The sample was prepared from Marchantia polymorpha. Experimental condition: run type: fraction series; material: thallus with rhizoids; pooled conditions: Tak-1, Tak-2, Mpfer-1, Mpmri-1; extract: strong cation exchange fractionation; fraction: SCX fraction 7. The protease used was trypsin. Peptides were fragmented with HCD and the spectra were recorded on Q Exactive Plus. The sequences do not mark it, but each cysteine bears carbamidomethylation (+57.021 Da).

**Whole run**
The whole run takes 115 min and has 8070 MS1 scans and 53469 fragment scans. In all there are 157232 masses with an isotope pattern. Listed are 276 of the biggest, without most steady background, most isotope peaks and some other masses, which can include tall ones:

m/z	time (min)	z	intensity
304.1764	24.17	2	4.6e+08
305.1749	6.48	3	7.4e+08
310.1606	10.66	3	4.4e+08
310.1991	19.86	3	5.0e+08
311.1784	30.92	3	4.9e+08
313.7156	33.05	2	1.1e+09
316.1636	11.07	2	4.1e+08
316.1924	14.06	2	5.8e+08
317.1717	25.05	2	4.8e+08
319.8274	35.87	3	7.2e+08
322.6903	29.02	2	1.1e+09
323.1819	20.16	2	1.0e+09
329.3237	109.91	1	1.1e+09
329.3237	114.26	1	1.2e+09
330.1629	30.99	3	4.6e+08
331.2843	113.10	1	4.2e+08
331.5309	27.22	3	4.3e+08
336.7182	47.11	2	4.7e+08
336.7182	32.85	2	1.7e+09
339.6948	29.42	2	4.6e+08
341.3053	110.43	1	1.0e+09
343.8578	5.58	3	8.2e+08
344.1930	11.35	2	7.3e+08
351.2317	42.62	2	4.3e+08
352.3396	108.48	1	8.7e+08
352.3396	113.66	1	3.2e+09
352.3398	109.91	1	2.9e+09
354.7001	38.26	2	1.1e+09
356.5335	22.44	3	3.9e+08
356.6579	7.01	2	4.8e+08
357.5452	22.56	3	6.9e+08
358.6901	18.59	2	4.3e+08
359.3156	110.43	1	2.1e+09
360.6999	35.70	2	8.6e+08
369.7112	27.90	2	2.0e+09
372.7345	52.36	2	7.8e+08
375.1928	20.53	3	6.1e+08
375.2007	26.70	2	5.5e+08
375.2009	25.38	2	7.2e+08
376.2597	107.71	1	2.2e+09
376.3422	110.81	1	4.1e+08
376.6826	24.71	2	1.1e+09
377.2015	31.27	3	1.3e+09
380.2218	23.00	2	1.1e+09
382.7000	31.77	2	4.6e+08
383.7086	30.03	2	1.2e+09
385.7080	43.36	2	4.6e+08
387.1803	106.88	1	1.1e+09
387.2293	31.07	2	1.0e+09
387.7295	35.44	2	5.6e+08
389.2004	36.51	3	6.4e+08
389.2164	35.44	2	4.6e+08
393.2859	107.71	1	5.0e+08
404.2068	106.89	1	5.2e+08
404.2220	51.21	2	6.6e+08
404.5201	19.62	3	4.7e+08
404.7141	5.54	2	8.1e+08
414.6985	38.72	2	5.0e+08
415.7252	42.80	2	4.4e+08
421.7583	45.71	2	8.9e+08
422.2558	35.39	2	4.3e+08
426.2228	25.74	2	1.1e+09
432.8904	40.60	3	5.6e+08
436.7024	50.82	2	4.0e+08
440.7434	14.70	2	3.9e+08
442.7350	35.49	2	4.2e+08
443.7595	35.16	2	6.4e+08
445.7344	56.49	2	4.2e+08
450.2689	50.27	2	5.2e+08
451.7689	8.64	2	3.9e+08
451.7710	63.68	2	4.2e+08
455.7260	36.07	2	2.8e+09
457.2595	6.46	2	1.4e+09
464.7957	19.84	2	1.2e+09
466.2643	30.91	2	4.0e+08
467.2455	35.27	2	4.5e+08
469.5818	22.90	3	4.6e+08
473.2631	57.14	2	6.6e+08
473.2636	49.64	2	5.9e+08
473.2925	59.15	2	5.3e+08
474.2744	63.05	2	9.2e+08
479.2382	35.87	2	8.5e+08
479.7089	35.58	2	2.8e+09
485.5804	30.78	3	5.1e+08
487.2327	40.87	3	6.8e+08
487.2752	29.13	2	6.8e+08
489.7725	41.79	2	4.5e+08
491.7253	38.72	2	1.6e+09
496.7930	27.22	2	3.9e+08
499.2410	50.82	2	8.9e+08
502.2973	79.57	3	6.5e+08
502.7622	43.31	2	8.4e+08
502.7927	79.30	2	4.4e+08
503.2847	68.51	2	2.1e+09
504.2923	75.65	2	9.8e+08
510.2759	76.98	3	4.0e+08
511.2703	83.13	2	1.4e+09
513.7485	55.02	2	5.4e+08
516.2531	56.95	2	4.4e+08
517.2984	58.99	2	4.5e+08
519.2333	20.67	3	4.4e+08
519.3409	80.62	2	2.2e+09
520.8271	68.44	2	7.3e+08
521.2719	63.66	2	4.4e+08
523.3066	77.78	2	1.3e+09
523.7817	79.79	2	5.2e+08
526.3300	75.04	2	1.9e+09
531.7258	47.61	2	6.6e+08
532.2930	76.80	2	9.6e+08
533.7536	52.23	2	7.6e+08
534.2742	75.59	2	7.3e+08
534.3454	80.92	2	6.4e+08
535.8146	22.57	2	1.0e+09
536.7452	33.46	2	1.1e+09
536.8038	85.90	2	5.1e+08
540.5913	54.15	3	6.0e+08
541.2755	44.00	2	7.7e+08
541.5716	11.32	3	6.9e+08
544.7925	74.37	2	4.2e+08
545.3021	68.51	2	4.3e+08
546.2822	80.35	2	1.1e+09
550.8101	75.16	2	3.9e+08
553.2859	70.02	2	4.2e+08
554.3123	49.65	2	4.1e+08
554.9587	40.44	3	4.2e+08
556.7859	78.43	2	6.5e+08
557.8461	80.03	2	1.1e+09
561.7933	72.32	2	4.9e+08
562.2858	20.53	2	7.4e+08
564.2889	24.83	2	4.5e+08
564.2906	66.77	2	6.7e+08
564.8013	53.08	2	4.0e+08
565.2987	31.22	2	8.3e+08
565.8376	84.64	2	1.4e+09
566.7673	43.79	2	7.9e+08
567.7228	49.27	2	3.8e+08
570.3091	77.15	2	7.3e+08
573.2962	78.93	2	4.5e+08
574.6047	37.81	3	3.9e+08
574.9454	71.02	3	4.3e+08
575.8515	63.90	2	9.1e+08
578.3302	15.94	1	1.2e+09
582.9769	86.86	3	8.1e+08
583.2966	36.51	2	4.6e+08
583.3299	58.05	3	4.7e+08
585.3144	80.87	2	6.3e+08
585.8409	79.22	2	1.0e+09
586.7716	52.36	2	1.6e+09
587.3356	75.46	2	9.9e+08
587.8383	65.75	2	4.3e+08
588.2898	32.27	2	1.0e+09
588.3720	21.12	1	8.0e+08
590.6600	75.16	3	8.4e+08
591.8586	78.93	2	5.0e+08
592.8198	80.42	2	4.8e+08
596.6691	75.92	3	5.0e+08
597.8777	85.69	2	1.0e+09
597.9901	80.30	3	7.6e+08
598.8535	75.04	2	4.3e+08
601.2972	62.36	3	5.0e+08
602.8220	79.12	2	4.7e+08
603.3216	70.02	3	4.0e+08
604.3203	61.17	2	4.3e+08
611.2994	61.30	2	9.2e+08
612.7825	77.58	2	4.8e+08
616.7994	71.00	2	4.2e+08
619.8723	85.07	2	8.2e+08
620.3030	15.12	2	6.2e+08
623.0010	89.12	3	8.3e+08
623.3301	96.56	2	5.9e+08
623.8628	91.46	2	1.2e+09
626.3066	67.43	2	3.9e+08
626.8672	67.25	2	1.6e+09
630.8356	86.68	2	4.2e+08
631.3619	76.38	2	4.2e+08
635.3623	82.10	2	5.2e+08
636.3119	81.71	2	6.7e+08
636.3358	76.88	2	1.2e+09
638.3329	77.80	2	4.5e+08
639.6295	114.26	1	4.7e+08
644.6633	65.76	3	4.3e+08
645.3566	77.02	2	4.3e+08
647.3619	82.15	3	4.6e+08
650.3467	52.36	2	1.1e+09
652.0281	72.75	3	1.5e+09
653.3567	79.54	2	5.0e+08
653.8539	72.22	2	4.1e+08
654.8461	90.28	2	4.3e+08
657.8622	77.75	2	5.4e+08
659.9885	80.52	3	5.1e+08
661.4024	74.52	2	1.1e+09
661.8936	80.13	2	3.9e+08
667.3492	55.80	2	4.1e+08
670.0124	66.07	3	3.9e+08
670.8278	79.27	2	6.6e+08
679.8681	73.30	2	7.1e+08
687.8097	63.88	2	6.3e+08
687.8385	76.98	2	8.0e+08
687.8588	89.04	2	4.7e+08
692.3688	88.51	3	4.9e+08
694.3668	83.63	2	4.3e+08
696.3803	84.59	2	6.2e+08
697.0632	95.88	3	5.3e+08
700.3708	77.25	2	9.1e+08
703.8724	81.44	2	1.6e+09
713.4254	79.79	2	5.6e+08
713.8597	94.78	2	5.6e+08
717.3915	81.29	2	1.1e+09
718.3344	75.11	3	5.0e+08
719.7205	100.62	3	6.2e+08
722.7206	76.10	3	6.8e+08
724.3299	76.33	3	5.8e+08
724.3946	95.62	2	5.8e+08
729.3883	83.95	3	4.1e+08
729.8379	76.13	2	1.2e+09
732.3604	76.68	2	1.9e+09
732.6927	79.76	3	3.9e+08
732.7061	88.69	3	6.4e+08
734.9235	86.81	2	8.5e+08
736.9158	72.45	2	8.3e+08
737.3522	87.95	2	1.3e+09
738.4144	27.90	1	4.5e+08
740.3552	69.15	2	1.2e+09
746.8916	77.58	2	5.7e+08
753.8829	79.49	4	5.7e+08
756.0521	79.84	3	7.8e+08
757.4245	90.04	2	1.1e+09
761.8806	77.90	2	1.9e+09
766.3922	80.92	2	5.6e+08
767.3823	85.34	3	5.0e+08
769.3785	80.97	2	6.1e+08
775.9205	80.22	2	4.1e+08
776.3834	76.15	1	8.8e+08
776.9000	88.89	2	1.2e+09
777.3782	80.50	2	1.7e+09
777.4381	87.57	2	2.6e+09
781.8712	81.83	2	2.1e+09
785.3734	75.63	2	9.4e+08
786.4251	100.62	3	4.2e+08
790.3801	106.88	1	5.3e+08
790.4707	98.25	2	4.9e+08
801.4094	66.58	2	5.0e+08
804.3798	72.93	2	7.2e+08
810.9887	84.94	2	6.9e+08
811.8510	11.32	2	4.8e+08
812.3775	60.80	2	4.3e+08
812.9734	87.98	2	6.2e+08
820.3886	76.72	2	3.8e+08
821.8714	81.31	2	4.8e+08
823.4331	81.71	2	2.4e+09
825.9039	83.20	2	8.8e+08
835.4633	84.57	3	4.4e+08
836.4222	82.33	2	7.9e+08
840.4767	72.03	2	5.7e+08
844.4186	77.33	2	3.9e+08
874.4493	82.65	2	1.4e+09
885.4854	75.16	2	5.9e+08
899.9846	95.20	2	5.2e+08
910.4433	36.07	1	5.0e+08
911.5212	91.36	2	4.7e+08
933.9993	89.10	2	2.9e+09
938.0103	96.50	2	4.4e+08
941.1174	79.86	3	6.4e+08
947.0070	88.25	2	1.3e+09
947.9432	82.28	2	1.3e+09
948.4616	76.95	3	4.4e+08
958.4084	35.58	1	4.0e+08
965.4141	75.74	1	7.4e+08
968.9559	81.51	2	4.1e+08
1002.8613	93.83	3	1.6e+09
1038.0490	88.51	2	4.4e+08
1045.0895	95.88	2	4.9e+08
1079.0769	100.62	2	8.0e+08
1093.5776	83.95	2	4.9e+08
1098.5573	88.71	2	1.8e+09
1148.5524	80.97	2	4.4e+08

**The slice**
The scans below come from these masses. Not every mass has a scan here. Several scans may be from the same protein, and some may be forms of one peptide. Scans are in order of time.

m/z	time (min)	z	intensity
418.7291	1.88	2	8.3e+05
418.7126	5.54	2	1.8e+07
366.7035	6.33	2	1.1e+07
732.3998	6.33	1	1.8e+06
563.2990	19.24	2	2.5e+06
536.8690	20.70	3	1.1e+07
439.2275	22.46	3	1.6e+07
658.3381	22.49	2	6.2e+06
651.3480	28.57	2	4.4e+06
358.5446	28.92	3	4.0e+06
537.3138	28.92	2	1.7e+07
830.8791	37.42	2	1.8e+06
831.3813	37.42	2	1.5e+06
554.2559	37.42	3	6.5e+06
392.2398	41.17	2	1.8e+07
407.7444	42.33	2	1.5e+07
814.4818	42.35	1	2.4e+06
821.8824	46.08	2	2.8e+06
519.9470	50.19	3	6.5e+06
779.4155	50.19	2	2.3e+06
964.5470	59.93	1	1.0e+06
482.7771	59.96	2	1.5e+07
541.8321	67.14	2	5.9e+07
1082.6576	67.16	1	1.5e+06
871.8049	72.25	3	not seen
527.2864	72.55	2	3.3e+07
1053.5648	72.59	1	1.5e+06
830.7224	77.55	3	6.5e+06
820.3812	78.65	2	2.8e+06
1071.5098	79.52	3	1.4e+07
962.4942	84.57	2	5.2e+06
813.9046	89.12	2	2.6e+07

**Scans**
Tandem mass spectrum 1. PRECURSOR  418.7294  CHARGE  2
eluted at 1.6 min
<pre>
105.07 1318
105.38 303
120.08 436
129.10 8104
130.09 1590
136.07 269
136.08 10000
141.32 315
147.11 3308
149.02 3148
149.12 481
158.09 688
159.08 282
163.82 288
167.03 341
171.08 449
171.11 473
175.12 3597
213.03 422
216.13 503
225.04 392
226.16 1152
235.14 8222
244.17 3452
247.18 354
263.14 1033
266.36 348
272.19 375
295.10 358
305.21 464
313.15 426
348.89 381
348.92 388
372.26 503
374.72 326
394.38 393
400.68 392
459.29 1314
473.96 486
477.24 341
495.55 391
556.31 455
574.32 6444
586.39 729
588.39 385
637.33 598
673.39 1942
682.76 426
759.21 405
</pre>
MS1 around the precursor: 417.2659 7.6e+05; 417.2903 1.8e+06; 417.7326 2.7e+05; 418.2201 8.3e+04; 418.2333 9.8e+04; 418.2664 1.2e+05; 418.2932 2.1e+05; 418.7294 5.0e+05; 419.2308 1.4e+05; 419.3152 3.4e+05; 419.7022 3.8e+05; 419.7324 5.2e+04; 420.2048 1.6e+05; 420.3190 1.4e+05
Assignments: 129.10: y1-18, 130.09: y1-17, 136.08: immonium Y, 147.11: y1, 216.13: int(SK), 226.16: y2-18, 235.14: a2, 244.17: y2, 263.14: b2, 372.26: y3, 459.29: y4, 556.31: y5-18, 574.32: y5, 673.39: y6
Top hit: YVDSKPK (99%)
From: Uncharacterized protein (AXG93_2899s1040, A0A176VE55)

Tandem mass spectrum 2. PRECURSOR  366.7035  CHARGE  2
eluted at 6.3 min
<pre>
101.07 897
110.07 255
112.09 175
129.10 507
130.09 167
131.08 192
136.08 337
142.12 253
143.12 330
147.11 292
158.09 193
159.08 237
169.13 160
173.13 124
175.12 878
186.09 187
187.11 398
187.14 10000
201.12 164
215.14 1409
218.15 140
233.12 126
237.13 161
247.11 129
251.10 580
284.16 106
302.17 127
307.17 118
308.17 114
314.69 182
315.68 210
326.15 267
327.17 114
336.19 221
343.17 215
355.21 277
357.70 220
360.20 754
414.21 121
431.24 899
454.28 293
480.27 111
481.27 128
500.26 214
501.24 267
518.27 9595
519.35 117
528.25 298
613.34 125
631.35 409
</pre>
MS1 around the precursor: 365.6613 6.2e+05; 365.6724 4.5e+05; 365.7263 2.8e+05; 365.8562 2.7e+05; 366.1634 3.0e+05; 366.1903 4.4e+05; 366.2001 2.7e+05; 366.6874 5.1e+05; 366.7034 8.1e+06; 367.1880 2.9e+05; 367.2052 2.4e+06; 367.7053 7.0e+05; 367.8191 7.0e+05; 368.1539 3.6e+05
Assignments: 101.07: immonium Q, 112.09: immonium R-17, 131.08: int(SA-28), 158.09: y1-17, 159.08: int(SA), 175.12: y1, 186.09: int(GQ), 187.14: a2, 201.12: int(LS), 215.14: b2, 284.16: b3-18, 302.17: b3, 307.17: y6-18^2+, 343.17: y3-17, 357.70: precursor-18^2+, 360.20: y3, 414.21: y4-17, 431.24: y4, 500.26: y5-18, 501.24: y5-17, 518.27: y5, 613.34: y6-18, 631.35: y6
Top hit: TLSAGQR (99%)
From: Uncharacterized protein (MARPO_4350s0001, A0A2R6VX91)

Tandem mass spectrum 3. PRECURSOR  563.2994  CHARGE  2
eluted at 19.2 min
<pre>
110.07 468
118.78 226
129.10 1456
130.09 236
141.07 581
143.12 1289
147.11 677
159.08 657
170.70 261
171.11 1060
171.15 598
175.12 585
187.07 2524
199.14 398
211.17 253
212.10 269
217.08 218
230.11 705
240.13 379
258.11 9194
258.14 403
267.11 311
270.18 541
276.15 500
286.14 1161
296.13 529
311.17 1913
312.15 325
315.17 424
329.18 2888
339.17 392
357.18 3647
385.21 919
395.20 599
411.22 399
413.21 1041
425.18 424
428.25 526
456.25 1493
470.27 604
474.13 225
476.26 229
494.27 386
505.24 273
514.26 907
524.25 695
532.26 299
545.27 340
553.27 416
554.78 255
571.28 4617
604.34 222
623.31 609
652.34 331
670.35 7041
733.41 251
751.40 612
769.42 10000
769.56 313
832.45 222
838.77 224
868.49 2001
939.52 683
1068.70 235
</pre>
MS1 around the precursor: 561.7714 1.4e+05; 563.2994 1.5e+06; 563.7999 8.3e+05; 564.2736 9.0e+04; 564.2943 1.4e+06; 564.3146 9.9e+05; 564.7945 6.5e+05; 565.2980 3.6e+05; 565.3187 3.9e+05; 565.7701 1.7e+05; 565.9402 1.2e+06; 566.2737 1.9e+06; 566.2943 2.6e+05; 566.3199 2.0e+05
Assignments: 110.07: immonium H, 129.10: y1-18, 130.09: y1-17, 143.12: int(AV-28), 147.11: y1, 159.08: a2, 171.11: int(AV), 171.15: int(VV-28), 187.07: b2, 199.14: int(VV), 230.11: a3, 258.11: b3, 258.14: y2-18, 267.11: int(HE), 270.18: int(AVV), 276.15: y2, 286.14: int(DAV), 329.18: a4, 339.17: b4-18, 357.18: b4, 385.21: y7^2+, 395.20: y3-18, 413.21: y3, 428.25: a5, 456.25: b5, 470.27: y9^2+, 514.26: y4, 553.27: y5-18, 571.28: y5, 652.34: y6-18, 670.35: y6, 751.40: y7-18, 769.42: y7, 868.49: y8, 939.52: y9
Top hit: ADAVVVGTHEK (99%)
From: UspA domain-containing protein (AXG93_702s1030, A0A176W8X8)
Probable co-eluting peptide: TGHEVSAGTIR [z=2] - 175.12: y1, 296.13: b3, 425.18: b4, 524.25: b5, 604.34: y6, 832.45: y8

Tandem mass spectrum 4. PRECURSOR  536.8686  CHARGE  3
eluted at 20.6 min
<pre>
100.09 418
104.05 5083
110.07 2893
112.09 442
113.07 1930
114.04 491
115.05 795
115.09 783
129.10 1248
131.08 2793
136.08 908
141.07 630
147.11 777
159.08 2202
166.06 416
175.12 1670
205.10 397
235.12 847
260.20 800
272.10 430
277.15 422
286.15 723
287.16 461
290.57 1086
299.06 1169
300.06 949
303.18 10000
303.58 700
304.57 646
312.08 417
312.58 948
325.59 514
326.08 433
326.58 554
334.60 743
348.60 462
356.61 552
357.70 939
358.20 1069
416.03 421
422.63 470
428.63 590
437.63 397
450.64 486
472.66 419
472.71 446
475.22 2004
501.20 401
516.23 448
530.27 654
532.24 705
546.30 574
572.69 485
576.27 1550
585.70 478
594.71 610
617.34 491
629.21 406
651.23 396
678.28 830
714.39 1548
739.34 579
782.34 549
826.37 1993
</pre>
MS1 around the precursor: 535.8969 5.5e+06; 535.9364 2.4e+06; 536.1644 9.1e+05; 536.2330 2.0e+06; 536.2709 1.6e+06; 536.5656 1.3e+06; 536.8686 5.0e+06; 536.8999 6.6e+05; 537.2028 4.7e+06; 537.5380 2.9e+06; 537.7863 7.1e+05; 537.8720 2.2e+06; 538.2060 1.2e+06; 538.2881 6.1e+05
Assignments: no assignments
Top hit: unknown

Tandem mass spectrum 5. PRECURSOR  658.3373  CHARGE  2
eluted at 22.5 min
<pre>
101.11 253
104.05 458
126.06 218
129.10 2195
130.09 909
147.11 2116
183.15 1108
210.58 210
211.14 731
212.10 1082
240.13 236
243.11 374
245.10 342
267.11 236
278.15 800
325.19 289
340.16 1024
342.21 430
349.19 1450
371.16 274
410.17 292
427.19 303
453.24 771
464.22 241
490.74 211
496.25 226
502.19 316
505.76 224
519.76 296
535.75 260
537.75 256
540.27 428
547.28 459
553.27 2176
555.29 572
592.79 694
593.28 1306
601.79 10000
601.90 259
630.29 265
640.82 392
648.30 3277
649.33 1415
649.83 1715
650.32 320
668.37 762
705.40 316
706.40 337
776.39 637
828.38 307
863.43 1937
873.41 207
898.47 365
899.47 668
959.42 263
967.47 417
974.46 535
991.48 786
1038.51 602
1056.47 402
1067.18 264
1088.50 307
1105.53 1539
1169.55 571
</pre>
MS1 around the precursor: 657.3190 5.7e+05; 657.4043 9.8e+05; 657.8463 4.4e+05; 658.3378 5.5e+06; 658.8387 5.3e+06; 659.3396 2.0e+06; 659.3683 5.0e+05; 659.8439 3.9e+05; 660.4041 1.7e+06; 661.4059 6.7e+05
Assignments: 101.11: immonium K, 104.05: immonium M, 129.10: y1-18, 130.09: y1-17, 147.11: y1, 183.15: a2, 211.14: b2, 212.10: int(PN), 243.11: int(NQ), 278.15: y2, 325.19: b3, 340.16: int(PNQ), 349.19: y3, 371.16: int(PSDA), 427.19: int(PNQS), 453.24: b4, 464.22: y4, 496.25: y9^2+, 502.19: int(PSDAM), 519.76: b10^2+, 540.27: b5, 553.27: y10^2+, 555.29: int(PNQSK), 592.79: y11-18^2+, 593.28: y11-17^2+, 601.79: y11^2+, 630.29: y6-18, 648.30: y6, 649.33: precursor-18^2+, 649.83: precursor-17^2+, 668.37: b6, 776.39: y7, 863.43: y8, 967.47: b9, 974.46: y9-17, 991.48: y9, 1088.50: y10-17, 1105.53: y10, 1169.55: b11
Top hit: LPNQSKPSDAMK (99%)
From: Uncharacterized protein (MARPO_4350s0001, A0A2R6VX91)

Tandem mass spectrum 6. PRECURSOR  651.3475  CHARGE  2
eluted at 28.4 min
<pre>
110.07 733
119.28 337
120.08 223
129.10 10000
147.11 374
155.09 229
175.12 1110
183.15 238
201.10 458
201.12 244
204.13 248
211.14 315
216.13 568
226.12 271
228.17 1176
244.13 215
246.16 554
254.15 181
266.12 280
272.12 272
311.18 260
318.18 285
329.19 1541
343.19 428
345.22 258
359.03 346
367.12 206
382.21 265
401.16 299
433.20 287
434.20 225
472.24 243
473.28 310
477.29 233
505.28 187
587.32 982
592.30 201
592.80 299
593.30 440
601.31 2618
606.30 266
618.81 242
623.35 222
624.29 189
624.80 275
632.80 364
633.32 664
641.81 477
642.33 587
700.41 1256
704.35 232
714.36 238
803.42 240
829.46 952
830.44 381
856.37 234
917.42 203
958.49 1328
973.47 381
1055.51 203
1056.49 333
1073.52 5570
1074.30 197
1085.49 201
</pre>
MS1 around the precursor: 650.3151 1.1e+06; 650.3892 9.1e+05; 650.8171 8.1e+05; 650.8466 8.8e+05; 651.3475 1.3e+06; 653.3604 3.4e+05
Assignments: no assignments
Top hit: unidentified

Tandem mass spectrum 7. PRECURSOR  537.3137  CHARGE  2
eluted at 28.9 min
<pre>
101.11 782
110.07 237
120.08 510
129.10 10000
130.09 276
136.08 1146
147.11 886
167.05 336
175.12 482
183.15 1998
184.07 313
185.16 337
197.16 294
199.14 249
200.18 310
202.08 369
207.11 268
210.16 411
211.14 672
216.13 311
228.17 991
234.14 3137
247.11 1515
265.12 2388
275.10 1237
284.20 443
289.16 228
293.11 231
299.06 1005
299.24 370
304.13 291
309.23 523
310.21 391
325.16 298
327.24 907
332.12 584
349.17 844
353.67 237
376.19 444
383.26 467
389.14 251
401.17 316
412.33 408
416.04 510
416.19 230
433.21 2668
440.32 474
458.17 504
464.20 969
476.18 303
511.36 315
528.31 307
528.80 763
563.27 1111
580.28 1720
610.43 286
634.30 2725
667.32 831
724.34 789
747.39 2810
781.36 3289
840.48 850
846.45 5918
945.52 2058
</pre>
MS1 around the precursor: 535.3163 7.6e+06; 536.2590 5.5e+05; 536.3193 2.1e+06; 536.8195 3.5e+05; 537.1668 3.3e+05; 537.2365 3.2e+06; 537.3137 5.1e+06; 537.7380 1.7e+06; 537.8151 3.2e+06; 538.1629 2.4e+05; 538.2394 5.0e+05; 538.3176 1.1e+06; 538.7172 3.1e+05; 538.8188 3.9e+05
Assignments: 101.11: a1, 129.10: y1-18, 130.09: y1-17, 147.11: y1, 199.14: int(VV), 200.18: a2, 210.16: b2-18, 211.14: b2-17, 216.13: y2-18, 228.17: b2, 234.14: y2, 284.20: int(VIA), 299.24: a3, 309.23: b3-18, 310.21: b3-17, 327.24: b3, 349.17: y3, 383.26: int(VVIA), 401.17: int(AVDD), 412.33: a4, 440.32: b4, 464.20: y4, 511.36: b5, 528.31: precursor-18^2+, 528.80: precursor-17^2+, 563.27: y5, 610.43: b6, 634.30: y6, 747.39: y7, 840.48: b8, 846.45: y8, 945.52: y9
Top hit: KVVIAVDDSK (99%)
From: UspA domain-containing protein (AXG93_702s1030, A0A176W8X8)
Probable co-eluting peptide: EYGGSFGSNR [z=2] - 175.12: y1, 289.16: y2, 293.11: b2, 376.19: y3, 433.21: y4, 580.28: y5, 667.32: y6, 724.34: y7, 781.36: y8

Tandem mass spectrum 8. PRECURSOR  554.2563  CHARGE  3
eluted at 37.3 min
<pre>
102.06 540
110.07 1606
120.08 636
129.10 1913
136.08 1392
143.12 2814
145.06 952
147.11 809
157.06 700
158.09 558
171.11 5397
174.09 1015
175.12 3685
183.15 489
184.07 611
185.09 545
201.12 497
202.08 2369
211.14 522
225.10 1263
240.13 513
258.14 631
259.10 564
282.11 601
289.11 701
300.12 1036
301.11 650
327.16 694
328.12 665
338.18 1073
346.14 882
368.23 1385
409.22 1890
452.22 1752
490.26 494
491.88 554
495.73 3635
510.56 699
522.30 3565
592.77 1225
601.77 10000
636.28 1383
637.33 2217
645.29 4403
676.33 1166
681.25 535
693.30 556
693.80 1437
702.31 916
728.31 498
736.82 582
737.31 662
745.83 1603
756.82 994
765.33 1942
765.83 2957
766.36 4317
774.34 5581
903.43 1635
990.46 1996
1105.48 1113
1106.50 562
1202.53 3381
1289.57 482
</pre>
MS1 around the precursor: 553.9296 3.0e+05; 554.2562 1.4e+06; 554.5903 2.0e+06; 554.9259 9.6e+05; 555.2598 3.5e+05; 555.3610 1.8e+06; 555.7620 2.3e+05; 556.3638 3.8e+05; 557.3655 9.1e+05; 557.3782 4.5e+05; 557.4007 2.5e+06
Assignments: 102.06: immonium E, 110.07: immonium H, 136.08: immonium Y, 143.12: a2, 145.06: int(GS), 158.09: y1-17, 171.11: b2, 174.09: int(SN-28), 175.12: y1, 184.07: int(SN-18), 185.09: int(SP), 202.08: int(SN), 225.10: int(SH), 240.13: b3-18, 258.14: b3, 259.10: int(GSN), 282.11: int(SPD-18), 289.11: int(SNS), 300.12: int(SPD), 338.18: y2, 346.14: int(GSNS), 409.22: y3, 452.22: y7^2+, 495.73: y8^2+, 522.30: y4, 592.77: y10-18^2+, 601.77: y10^2+, 636.28: y11-18^2+, 637.33: y5, 645.29: y11^2+, 681.25: int(PDSHED), 693.30: y12-18^2+, 693.80: y12-17^2+, 702.31: y12^2+, 736.82: y13-18^2+, 737.31: y13-17^2+, 745.83: y13^2+, 765.33: y14-18^2+, 765.83: y14-17^2+, 766.36: y6, 774.34: y14^2+, 903.43: y7, 990.46: y8, 1202.53: y10, 1289.57: y11
Top hit: LGSNSPDSHEDIAYR (99%)
From: WD40 repeat-containing protein SMU1 (AXG93_1062s1000, A0A176W4M5)

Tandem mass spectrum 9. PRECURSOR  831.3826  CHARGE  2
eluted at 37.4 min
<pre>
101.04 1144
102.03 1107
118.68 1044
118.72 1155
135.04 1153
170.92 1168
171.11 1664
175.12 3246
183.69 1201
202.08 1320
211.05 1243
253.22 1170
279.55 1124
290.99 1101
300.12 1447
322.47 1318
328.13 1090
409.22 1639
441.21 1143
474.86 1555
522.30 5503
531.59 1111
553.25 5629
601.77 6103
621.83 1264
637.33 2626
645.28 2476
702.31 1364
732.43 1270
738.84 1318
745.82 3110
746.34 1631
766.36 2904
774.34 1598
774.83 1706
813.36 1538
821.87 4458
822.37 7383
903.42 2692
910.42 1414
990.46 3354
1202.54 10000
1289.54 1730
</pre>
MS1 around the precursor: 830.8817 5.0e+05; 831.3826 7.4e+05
Assignments: 171.11: b2, 175.12: y1, 202.08: int(SN), 300.12: int(SPD), 409.22: y3, 441.21: b5-18, 522.30: y4, 553.25: y9^2+, 601.77: y10^2+, 637.33: y5, 645.28: y11^2+, 702.31: y12^2+, 745.82: y13^2+, 766.36: y6, 774.34: y14^2+, 821.87: precursor-18^2+, 822.37: precursor-17^2+, 903.42: y7, 990.46: y8, 1202.54: y10
Top hit: LGSNSPDSHEDIAYR via the M+1 peak (99%)
From: WD40 repeat-containing protein SMU1 (AXG93_1062s1000, A0A176W4M5)

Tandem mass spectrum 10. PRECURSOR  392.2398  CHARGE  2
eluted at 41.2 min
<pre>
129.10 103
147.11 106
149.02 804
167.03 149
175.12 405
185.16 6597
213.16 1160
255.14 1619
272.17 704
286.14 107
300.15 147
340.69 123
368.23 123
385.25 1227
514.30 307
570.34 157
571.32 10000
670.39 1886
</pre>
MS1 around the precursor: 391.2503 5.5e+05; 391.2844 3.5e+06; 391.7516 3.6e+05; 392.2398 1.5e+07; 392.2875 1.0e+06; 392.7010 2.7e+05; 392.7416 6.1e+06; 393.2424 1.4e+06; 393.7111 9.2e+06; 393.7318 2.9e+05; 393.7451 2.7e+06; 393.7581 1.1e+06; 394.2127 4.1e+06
Assignments: 175.12: y1, 185.16: a2, 213.16: b2, 255.14: y2-17, 272.17: y2, 286.14: int(VGE), 300.15: int(GEI), 368.23: y3-17, 385.25: y3, 514.30: y4, 571.32: y5, 670.39: y6
Top hit: LVGEIPR (99%)
From: Cell wall hydroxyproline-rich glycoprotein (AXG93_4448s1420, A0A176VFY8)

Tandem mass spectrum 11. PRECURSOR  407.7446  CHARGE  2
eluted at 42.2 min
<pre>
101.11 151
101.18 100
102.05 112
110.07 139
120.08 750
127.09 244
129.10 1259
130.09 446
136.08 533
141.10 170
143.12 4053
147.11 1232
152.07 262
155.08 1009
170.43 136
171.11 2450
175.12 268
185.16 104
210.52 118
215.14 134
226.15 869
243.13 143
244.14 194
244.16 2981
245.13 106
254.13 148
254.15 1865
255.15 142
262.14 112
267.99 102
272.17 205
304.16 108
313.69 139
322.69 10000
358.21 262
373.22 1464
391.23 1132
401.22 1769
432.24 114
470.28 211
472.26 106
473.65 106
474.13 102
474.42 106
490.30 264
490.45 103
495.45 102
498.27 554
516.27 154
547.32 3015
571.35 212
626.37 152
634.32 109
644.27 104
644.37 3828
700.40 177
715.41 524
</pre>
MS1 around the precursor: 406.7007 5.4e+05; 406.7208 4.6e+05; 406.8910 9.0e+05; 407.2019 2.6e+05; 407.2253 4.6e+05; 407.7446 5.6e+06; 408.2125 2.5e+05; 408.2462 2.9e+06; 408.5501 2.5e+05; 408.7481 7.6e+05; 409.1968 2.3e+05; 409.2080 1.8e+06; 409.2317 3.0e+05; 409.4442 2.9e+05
Assignments: 101.11: immonium K, 120.08: immonium F, 127.09: int(PG-28), 129.10: y1-18, 130.09: y1-17, 143.12: a2, 147.11: y1, 155.08: int(PG), 171.11: b2, 226.15: y2-18, 244.16: y2, 245.13: int(FP), 254.15: int(PGV), 304.16: int(GVF), 322.69: y6^2+, 358.21: y7^2+, 373.22: y3-18, 391.23: y3, 401.22: int(PGVF), 490.30: y4, 498.27: int(PGVFP), 547.32: y5, 644.37: y6, 715.41: y7
Top hit: VAPGVFPK (99%)
From: Rhodanese domain-containing protein (AXG93_2175s1820, A0A176W6B4)

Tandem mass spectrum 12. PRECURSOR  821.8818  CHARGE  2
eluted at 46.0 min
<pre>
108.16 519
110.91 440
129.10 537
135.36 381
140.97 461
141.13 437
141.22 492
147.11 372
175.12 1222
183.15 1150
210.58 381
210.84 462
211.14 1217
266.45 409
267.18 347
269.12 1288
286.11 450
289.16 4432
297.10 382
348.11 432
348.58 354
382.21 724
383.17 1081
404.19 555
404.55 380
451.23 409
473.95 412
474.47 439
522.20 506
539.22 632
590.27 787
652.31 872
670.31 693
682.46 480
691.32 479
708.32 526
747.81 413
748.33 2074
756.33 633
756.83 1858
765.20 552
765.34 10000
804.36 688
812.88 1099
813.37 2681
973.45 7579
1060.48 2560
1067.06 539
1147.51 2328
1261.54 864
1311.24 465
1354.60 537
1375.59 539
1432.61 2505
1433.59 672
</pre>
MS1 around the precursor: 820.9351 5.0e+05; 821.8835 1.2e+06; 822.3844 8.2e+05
Assignments: 175.12: y1, 183.15: a2, 211.14: b2, 269.12: int(PGN), 286.11: int(GNN), 289.16: y2, 382.21: b4, 383.17: int(PGNN), 404.19: y3, 590.27: y4, 652.31: b7-18, 670.31: b7, 691.32: y5, 748.33: y6, 756.33: y14-18^2+, 756.83: y14-17^2+, 765.34: y14^2+, 812.88: precursor-18^2+, 813.37: precursor-17^2+, 973.45: y8, 1060.48: y9, 1147.51: y10, 1354.60: b13, 1375.59: y12, 1432.61: y13
Top hit: LPGNNSSPQGTWDNR (99%)
From: Uncharacterized protein (MARPO_4350s0001, A0A2R6VX91)

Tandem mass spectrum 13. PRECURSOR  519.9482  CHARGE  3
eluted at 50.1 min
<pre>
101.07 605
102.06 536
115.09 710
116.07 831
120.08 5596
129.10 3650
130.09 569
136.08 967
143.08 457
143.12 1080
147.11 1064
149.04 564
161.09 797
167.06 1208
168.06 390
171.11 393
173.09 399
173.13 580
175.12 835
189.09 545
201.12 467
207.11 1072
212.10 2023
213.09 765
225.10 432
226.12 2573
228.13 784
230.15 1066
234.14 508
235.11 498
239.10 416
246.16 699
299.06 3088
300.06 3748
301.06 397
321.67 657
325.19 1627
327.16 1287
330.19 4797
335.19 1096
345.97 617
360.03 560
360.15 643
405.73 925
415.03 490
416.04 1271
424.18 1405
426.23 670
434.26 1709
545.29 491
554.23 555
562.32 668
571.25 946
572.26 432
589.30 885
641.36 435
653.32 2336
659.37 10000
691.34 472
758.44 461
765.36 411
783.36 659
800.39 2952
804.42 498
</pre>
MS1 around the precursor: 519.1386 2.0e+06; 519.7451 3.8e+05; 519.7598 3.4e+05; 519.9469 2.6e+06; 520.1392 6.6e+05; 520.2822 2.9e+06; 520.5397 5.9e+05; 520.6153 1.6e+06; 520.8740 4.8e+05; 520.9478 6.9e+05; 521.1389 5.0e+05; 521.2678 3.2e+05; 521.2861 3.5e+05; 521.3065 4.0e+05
Assignments: 101.07: immonium Q, 120.08: immonium F, 129.10: y1-18, 130.09: y1-17, 147.11: y1, 161.09: int(TS-28), 173.13: int(VT-28), 189.09: int(TS), 201.12: int(VT), 212.10: int(PN), 213.09: int(PD), 226.12: int(PQ), 228.13: int(QV), 230.15: b2, 234.14: y2, 321.67: y6-17^2+, 325.19: int(VPQ), 327.16: b6^2+, 330.19: y6^2+, 335.19: y3, 360.15: int(PDF), 426.23: int(PQVT), 434.26: y4, 545.29: y5-17, 562.32: y5, 571.25: int(PNPDF), 641.36: y6-18, 653.32: b6, 659.37: y6, 758.44: y7, 783.36: b7-17, 800.39: b7
Top hit: TKPNPDFVPQVTSK (99%)
From: Rhodanese domain-containing protein (AXG93_2175s1820, A0A176W6B4)

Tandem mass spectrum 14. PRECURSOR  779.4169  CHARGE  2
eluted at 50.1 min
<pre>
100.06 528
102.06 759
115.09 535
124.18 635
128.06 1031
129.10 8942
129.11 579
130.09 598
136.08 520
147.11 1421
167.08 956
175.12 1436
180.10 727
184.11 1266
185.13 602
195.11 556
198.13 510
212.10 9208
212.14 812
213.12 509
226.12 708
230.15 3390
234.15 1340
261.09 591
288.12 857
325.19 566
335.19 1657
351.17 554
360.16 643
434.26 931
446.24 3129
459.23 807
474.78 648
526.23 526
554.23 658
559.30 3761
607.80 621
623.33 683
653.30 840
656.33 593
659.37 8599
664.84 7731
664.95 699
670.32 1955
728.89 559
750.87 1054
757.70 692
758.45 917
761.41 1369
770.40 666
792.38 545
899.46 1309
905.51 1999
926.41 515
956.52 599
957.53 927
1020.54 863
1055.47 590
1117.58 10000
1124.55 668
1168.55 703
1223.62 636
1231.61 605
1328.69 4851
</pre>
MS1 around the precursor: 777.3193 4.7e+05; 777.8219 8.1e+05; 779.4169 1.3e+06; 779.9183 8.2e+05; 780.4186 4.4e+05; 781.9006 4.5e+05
Same neutral mass as scan 13, in a different charge state and at about the same time. Recurring here: scan 13's b2, y1, y2, y3, y4 and y6.
Assignments: 129.10: y1-18, 130.09: y1-17, 147.11: y1, 184.11: int(PN-28), 198.13: int(PQ-28), 212.10: int(PN), 212.14: b2-18, 213.12: b2-17, 226.12: int(PQ), 230.15: b2, 234.15: y2, 325.19: int(VPQ), 335.19: y3, 360.16: int(PDF), 434.26: y4, 459.23: int(PDFV), 559.30: y10^2+, 607.80: y11-17^2+, 656.33: y12-17^2+, 659.37: y6, 664.84: y12^2+, 670.32: int(PNPDFV), 728.89: y13^2+, 899.46: b8, 905.51: y8, 1020.54: y9, 1117.58: y10, 1328.69: y12
Top hit: TKPNPDFVPQVTSK (99%)
From: Rhodanese domain-containing protein (AXG93_2175s1820, A0A176W6B4)

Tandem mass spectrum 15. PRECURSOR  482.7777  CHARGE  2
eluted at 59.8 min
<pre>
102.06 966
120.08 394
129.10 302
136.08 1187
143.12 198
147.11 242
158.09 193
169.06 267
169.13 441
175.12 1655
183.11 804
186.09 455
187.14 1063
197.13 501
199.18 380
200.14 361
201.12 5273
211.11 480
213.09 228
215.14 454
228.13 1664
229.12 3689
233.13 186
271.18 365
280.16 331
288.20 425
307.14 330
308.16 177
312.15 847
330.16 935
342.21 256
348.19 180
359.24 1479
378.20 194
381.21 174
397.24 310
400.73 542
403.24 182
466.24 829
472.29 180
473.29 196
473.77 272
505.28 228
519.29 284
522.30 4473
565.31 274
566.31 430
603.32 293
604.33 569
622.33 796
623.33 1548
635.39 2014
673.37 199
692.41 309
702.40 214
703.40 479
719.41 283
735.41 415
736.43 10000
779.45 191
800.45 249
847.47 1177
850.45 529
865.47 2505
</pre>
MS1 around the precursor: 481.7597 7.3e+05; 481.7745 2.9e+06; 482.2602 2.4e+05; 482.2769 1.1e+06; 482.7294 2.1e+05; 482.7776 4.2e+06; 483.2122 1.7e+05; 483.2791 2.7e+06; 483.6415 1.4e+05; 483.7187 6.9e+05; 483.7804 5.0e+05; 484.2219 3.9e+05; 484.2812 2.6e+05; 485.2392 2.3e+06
Assignments: 102.06: immonium E, 136.08: immonium Y, 158.09: y1-17, 175.12: y1, 187.14: int(TL-28), 197.13: int(TL-18), 201.12: a2, 211.11: b2-18, 215.14: int(TL), 229.12: b2, 271.18: y2-17, 288.20: y2, 312.15: b3-18, 330.16: b3, 342.21: y3-17, 348.19: int(LYA), 359.24: y3, 378.20: int(TLY), 473.77: precursor-18^2+, 505.28: y4-17, 522.30: y4, 635.39: y5, 719.41: y6-17, 736.43: y6, 847.47: y7-18, 865.47: y7
Top hit: VETLYALR (99%)
From: Uncharacterized protein (MARPO_4350s0001, A0A2R6VX91)

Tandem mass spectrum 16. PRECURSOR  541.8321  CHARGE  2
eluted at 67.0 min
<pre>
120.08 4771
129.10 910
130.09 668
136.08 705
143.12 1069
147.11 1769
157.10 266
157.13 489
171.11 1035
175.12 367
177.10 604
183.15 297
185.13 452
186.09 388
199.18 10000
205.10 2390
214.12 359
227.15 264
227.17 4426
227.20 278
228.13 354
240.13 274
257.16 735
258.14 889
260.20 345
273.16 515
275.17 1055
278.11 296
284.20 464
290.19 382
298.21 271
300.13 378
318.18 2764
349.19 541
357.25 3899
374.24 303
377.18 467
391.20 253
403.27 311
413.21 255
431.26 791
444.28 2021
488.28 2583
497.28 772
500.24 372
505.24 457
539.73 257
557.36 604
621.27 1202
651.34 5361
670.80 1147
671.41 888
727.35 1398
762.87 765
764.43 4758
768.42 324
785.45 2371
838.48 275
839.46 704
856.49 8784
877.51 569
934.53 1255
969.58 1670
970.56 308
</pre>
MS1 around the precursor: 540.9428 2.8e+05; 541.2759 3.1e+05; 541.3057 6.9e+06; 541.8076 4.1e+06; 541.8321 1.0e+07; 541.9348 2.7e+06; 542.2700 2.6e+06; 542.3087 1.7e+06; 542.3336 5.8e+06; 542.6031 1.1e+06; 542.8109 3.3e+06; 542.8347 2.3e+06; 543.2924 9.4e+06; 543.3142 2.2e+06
Assignments: 129.10: y1-18, 130.09: y1-17, 147.11: y1, 157.13: int(LA-28), 185.13: int(LA), 186.09: int(AN), 199.18: a2, 227.17: b2, 228.13: int(NL), 260.20: y2, 298.21: b3, 300.13: int(ANN), 357.25: y3, 413.21: int(LANN), 444.28: y4, 557.36: y5, 671.41: y6, 768.42: y7-17, 785.45: y7, 838.48: y8-18, 839.46: y8-17, 856.49: y8, 969.58: y9
Top hit: LLANNLSPLK (99%)
From: Uncharacterized protein (AXG93_2018s1110, A0A176WDF3)

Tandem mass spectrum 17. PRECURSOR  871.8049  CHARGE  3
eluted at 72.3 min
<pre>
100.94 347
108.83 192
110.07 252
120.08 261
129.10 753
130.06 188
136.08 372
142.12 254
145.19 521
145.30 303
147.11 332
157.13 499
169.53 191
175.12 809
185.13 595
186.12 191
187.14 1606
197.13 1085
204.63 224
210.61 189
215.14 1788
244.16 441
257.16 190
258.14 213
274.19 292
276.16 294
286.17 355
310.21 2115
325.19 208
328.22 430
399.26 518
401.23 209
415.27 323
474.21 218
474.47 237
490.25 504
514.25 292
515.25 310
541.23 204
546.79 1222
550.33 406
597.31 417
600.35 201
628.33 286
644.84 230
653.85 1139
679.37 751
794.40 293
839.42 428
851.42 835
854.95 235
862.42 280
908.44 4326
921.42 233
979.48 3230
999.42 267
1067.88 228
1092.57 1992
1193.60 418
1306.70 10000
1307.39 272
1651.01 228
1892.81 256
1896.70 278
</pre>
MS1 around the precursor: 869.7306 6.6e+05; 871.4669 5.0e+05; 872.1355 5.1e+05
Assignments: no assignments
Top hit: not identified

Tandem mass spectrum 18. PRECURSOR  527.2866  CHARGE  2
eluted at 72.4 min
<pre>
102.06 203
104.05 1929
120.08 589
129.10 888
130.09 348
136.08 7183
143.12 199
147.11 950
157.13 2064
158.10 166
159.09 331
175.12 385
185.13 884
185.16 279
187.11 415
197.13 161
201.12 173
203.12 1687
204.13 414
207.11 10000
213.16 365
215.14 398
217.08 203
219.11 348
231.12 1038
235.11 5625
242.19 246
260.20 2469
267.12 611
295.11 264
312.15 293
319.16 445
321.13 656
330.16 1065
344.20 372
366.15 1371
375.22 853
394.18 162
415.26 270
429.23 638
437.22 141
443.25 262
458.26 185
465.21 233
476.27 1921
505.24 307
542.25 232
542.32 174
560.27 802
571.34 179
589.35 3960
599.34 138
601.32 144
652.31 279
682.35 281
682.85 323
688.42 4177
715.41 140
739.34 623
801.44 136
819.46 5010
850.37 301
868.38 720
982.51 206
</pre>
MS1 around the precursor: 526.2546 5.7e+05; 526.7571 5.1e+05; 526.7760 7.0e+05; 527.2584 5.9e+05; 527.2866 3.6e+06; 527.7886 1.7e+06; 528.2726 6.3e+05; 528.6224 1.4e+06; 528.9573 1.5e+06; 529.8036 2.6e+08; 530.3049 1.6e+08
Assignments: 104.05: immonium M, 129.10: y1-18, 130.09: y1-17, 136.08: immonium Y, 147.11: y1, 185.16: int(VI-28), 197.13: int(IT-18), 203.12: int(MV-28), 207.11: a2, 213.16: int(VI), 215.14: int(IT), 217.08: int(TD), 231.12: int(MV), 235.11: b2, 242.19: y2-18, 260.20: y2, 267.12: int(YM-28), 295.11: int(YM), 312.15: int(ITD-18), 330.16: int(ITD), 344.20: int(MVI), 366.15: b3, 375.22: y3, 394.18: int(YMV), 429.23: int(VITD), 437.22: a4, 443.25: int(ITDL), 458.26: y4-18, 465.21: b4, 476.27: y4, 571.34: y5-18, 589.35: y5, 688.42: y6, 819.46: y7
Top hit: AYMVITDLK (99%)
From: Uncharacterized protein (AXG93_2018s1110, A0A176WDF3)

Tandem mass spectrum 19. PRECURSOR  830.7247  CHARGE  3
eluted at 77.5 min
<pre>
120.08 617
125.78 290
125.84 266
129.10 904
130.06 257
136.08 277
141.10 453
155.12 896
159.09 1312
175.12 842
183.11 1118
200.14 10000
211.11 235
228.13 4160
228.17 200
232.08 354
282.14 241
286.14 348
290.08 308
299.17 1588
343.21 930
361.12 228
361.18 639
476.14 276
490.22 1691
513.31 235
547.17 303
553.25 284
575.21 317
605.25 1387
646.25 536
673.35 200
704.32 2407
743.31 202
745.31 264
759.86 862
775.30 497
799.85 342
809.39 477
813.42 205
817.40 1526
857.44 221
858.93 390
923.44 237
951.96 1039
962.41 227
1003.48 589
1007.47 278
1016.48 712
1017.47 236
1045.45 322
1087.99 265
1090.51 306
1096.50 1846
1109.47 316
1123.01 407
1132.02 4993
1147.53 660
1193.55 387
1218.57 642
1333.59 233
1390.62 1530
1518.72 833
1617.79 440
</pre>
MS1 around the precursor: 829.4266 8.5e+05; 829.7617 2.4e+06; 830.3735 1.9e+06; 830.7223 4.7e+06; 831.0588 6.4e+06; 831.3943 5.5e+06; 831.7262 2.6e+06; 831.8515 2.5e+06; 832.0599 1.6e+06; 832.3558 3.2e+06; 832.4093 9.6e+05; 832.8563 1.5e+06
Assignments: 159.09: immonium W, 175.12: y1, 200.14: a2, 211.11: b2-17, 228.13: b2, 228.17: int(VK), 232.08: int(AC), 282.14: b3-17, 286.14: int(GEV), 290.08: int(CE), 299.17: b3, 361.12: int(ACE), 361.18: y3, 476.14: int(CEGE), 490.22: y4, 605.25: y5, 704.32: y6, 759.86: y14^2+, 809.39: y15^2+, 817.40: y7, 858.93: y16^2+, 923.44: y17^2+, 951.96: y18^2+, 1003.48: y8, 1007.47: y19-18^2+, 1016.48: y19^2+, 1087.99: y20-17^2+, 1090.51: y9, 1096.50: y20^2+, 1123.01: y21-18^2+, 1132.02: y21^2+, 1147.53: y10, 1218.57: y11, 1333.59: y12, 1390.62: y13, 1518.72: y14, 1617.79: y15
Top hit: NIACEGEVVKGDAGSWIVDEGER (99%)
From: UspA domain-containing protein (AXG93_702s1030, A0A176W8X8)

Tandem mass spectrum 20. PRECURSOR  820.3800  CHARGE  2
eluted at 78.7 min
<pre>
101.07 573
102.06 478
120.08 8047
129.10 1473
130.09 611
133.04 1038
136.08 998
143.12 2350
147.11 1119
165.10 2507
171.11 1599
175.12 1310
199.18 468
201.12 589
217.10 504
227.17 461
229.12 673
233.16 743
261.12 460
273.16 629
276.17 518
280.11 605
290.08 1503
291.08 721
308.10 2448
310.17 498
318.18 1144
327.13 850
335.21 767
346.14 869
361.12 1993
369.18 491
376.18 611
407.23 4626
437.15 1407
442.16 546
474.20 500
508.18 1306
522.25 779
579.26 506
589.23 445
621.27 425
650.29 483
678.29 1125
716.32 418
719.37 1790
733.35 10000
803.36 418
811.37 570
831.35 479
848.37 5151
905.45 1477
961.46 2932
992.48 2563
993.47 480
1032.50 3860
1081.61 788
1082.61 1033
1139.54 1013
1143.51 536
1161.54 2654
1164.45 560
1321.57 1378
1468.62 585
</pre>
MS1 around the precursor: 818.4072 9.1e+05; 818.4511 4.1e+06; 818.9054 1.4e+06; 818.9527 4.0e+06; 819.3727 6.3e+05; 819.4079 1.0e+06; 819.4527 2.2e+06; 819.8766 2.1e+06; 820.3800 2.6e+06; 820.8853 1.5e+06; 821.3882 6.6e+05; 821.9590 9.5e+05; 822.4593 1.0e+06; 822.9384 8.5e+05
Assignments: 102.06: immonium E, 120.08: immonium F, 129.10: y1-18, 130.09: y1-17, 133.04: immonium C(cam), 136.08: immonium Y, 143.12: a2, 147.11: y1, 171.11: b2, 201.12: int(ID-28), 229.12: int(ID), 261.12: int(PY), 280.11: int(FC-28), 290.08: int(CE), 308.10: int(FC), 310.17: y2, 318.18: b3, 327.13: int(DPN), 361.12: int(CEA), 407.23: y3, 437.15: int(FCE), 442.16: int(DPND), 474.20: int(CEAI), 508.18: int(FCEA), 522.25: y4, 650.29: a6, 678.29: b6, 716.32: y6-17, 733.35: y6, 831.35: y7-17, 848.37: y7, 961.46: y8, 1032.50: y9, 1161.54: y10, 1321.57: y11, 1468.62: y12
Top hit: GIFCEAIDPNDPYK via the M+1 peak (99%)
From: Cell wall hydroxyproline-rich glycoprotein (AXG93_4448s1420, A0A176VFY8)

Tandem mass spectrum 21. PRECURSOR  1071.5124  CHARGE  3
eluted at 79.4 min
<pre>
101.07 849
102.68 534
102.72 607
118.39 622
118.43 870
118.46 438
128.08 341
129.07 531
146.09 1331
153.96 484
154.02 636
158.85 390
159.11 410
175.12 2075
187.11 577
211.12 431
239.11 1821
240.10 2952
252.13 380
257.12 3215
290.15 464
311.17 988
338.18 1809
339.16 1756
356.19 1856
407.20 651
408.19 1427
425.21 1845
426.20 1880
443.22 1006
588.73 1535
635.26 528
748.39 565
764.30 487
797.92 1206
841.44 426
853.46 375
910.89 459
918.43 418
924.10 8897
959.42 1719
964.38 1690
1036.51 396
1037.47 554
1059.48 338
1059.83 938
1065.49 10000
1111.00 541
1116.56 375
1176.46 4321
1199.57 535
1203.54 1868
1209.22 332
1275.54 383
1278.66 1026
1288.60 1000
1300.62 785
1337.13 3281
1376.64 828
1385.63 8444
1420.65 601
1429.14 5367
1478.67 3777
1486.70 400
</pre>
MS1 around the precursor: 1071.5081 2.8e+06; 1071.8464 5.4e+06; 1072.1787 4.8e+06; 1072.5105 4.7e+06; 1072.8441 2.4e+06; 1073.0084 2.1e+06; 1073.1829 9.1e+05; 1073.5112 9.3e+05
Assignments: 101.07: a1, 159.11: int(VS-28), 175.12: y1, 187.11: int(VS), 239.11: b2-18, 240.10: b2-17, 252.13: int(PPG), 257.12: b2, 290.15: y2, 338.18: b3-18, 339.16: b3-17, 356.19: b3, 425.21: b4-18, 426.20: b4-17, 443.22: b4, 588.73: y10^2+, 635.26: y5, 764.30: y6, 910.89: y16^2+, 959.42: y17^2+, 964.38: y8, 1037.47: y18^2+, 1065.49: precursor-18^3+, 1111.00: y19^2+, 1116.56: b21-17^2+, 1176.46: y10, 1203.54: y21^2+, 1275.54: y11, 1278.66: b12-17, 1288.60: y23^2+, 1337.13: y24^2+, 1376.64: y25-18^2+, 1385.63: y25^2+, 1420.65: y26-17^2+, 1429.14: y26^2+
Top hit: QQVSPPGLGQFRPPPSTYVPDAEESEEDR (99%)
From: Uncharacterized protein (MARPO_4350s0001, A0A2R6VX91)

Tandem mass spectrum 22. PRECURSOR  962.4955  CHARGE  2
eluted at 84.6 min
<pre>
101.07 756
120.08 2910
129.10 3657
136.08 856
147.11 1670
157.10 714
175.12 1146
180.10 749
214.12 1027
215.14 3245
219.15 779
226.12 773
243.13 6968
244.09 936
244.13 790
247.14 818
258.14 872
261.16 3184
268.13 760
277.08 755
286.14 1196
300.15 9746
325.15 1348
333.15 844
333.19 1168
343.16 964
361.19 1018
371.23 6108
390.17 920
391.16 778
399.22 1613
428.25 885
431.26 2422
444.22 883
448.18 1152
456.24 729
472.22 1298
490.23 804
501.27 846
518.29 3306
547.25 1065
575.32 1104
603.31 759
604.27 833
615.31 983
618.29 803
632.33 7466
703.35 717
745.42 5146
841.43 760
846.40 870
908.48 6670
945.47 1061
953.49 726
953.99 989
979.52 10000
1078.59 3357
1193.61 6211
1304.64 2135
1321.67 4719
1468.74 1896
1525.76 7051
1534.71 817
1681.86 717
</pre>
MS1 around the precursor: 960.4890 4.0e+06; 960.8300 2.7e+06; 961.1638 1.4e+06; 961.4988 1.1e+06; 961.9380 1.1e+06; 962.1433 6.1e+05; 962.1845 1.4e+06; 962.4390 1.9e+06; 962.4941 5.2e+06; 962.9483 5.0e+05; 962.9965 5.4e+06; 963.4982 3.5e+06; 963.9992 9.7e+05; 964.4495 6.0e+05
Assignments: 101.07: immonium Q, 120.08: immonium F, 129.10: y1-18, 136.08: immonium Y, 147.11: y1, 157.10: int(GV), 214.12: int(GVG), 215.14: a2, 243.13: b2, 244.09: int(QD), 244.13: y2-17, 258.14: int(SGL), 261.16: y2, 268.13: int(EGV-18), 286.14: int(EGV), 300.15: b3, 333.15: int(GFQ), 343.16: int(QDV), 361.19: int(GVGF), 371.23: a4, 391.16: int(FQD), 399.22: b4, 428.25: a5, 431.26: y4, 448.18: int(GFQD), 456.24: b5, 490.23: int(FQDV), 518.29: y5, 575.32: a6, 603.31: b6, 615.31: y6-17, 632.33: y6, 745.42: y7, 841.43: y16^2+, 846.40: b8, 908.48: y8, 945.47: b9, 953.49: precursor-18^2+, 953.99: precursor-17^2+, 979.52: y9, 1078.59: y10, 1193.61: y11, 1304.64: y12-17, 1321.67: y12, 1468.74: y13, 1525.76: y14, 1681.86: y16
Top hit: LEGVGFQDVAYINSGLNK (99%)
From: Rhodanese domain-containing protein (AXG93_2175s1820, A0A176W6B4)

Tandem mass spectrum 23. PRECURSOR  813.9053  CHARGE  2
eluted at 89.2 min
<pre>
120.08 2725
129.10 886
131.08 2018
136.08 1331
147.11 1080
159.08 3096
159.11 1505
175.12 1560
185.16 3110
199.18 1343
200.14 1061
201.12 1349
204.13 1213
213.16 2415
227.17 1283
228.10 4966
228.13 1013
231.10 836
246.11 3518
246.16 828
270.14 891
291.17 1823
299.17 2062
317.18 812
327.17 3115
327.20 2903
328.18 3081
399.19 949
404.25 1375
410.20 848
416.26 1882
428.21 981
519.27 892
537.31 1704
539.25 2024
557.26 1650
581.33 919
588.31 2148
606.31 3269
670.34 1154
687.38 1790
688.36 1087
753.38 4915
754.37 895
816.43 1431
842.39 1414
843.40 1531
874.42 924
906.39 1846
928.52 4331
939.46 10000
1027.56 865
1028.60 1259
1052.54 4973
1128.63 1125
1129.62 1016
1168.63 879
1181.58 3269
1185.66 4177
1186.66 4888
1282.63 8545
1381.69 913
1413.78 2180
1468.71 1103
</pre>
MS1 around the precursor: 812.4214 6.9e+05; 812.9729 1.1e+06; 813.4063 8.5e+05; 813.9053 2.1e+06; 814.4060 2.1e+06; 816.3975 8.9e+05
Assignments: 120.08: immonium F, 129.10: y1-18, 131.08: a2, 147.11: y1, 159.08: b2, 201.12: int(VT), 204.13: y2, 228.10: b3-18, 231.10: int(TE), 246.11: b3, 291.17: y3, 327.17: b4-18, 404.25: y4, 428.21: b5-18, 519.27: y5, 557.26: b6-18, 606.31: y6, 670.34: b7-18, 753.38: y7, 874.42: b8, 939.46: y8, 1052.54: y9, 1181.58: y10, 1282.63: y11, 1381.69: y12
Top hit: SASVTEIWFSDLSGK (99%)
From: Uncharacterized protein (AXG93_2018s1110, A0A176WDF3)
Probable co-eluting peptide: IVNIGTVLQVGDGIAR [z=2] - 175.12: y1, 213.16: b2, 246.16: y2, 327.20: b3, 416.26: y4, 588.31: y6, 687.38: y7, 928.52: y9, 1128.63: y11, 1185.66: y12

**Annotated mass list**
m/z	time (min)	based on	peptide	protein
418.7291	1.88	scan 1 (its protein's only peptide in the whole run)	YVDSKPK	Uncharacterized protein (A0A176VE55) (rests on one peptide)
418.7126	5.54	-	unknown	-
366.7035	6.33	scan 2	TLSAGQR	Uncharacterized protein (A0A2R6VX91)
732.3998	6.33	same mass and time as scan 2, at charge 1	TLSAGQR	Uncharacterized protein (A0A2R6VX91)
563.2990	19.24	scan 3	ADAVVVGTHEK	UspA domain-containing protein (A0A176W8X8)
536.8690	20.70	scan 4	unknown	-
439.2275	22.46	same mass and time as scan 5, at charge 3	LPNQSKPSDAMK	Uncharacterized protein (A0A2R6VX91)
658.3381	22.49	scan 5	LPNQSKPSDAMK	Uncharacterized protein (A0A2R6VX91)
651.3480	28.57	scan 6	unknown	-
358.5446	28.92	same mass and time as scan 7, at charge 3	KVVIAVDDSK	UspA domain-containing protein (A0A176W8X8)
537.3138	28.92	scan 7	KVVIAVDDSK	UspA domain-containing protein (A0A176W8X8)
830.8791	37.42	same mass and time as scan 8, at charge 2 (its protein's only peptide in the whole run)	LGSNSPDSHEDIAYR	WD40 repeat-containing protein SMU1 (A0A176W4M5) (rests on one peptide)
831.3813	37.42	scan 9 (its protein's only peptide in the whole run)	LGSNSPDSHEDIAYR via the M+1 peak	WD40 repeat-containing protein SMU1 (A0A176W4M5) (rests on one peptide)
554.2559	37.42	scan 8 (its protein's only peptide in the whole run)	LGSNSPDSHEDIAYR	WD40 repeat-containing protein SMU1 (A0A176W4M5) (rests on one peptide)
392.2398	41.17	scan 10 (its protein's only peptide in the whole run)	LVGEIPR	Cell wall hydroxyproline-rich glycoprotein (A0A176VFY8) (rests on one peptide)
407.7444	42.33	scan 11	VAPGVFPK	Rhodanese domain-containing protein (A0A176W6B4)
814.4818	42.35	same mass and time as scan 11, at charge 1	VAPGVFPK	Rhodanese domain-containing protein (A0A176W6B4)
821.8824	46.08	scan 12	LPGNNSSPQGTWDNR	Uncharacterized protein (A0A2R6VX91)
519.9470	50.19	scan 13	TKPNPDFVPQVTSK	Rhodanese domain-containing protein (A0A176W6B4)
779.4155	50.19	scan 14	TKPNPDFVPQVTSK	Rhodanese domain-containing protein (A0A176W6B4)
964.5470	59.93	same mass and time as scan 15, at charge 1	VETLYALR	Uncharacterized protein (A0A2R6VX91)
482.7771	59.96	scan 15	VETLYALR	Uncharacterized protein (A0A2R6VX91)
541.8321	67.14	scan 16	LLANNLSPLK	Uncharacterized protein (A0A176WDF3)
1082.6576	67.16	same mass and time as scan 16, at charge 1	LLANNLSPLK	Uncharacterized protein (A0A176WDF3)
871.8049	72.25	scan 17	unknown	-
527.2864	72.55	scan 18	AYMVITDLK	Uncharacterized protein (A0A176WDF3)
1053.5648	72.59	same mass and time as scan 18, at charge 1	AYMVITDLK	Uncharacterized protein (A0A176WDF3)
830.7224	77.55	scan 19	NIACEGEVVKGDAGSWIVDEGER	UspA domain-containing protein (A0A176W8X8)
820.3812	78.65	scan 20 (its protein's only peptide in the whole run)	GIFCEAIDPNDPYK via the M+1 peak	Cell wall hydroxyproline-rich glycoprotein (A0A176VFY8) (rests on one peptide)
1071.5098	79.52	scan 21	QQVSPPGLGQFRPPPSTYVPDAEESEEDR	Uncharacterized protein (A0A2R6VX91)
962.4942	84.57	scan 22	LEGVGFQDVAYINSGLNK	Rhodanese domain-containing protein (A0A176W6B4)
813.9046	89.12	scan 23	SASVTEIWFSDLSGK	Uncharacterized protein (A0A176WDF3)

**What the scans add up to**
- Scans 2, 5, 12, 15 and 21: 5 peptides of Uncharacterized protein (MARPO_4350s0001, A0A2R6VX91). These scans cover residues 38-49, 63-77, 79-107 and 190-204 of its 246 residues.
- Scans 3, 7 and 19: 3 peptides of UspA domain-containing protein (AXG93_702s1030, A0A176W8X8). These scans cover residues 125-147, 206-215 and 320-330 of its 385 residues.
- Scans 10 and 20: 2 peptides of Cell wall hydroxyproline-rich glycoprotein (AXG93_4448s1420, A0A176VFY8). These scans cover residues 96-109 and 240-246 of its 515 residues.
- Scans 11, 13, 14 and 22: 3 peptides of Rhodanese domain-containing protein (AXG93_2175s1820, A0A176W6B4). These scans cover residues 178-191 and 216-241 of its 291 residues.
- Scans 16, 18 and 23: 3 peptides of Uncharacterized protein (AXG93_2018s1110, A0A176WDF3). These scans cover residues 43-52, 91-99 and 128-142 of its 150 residues.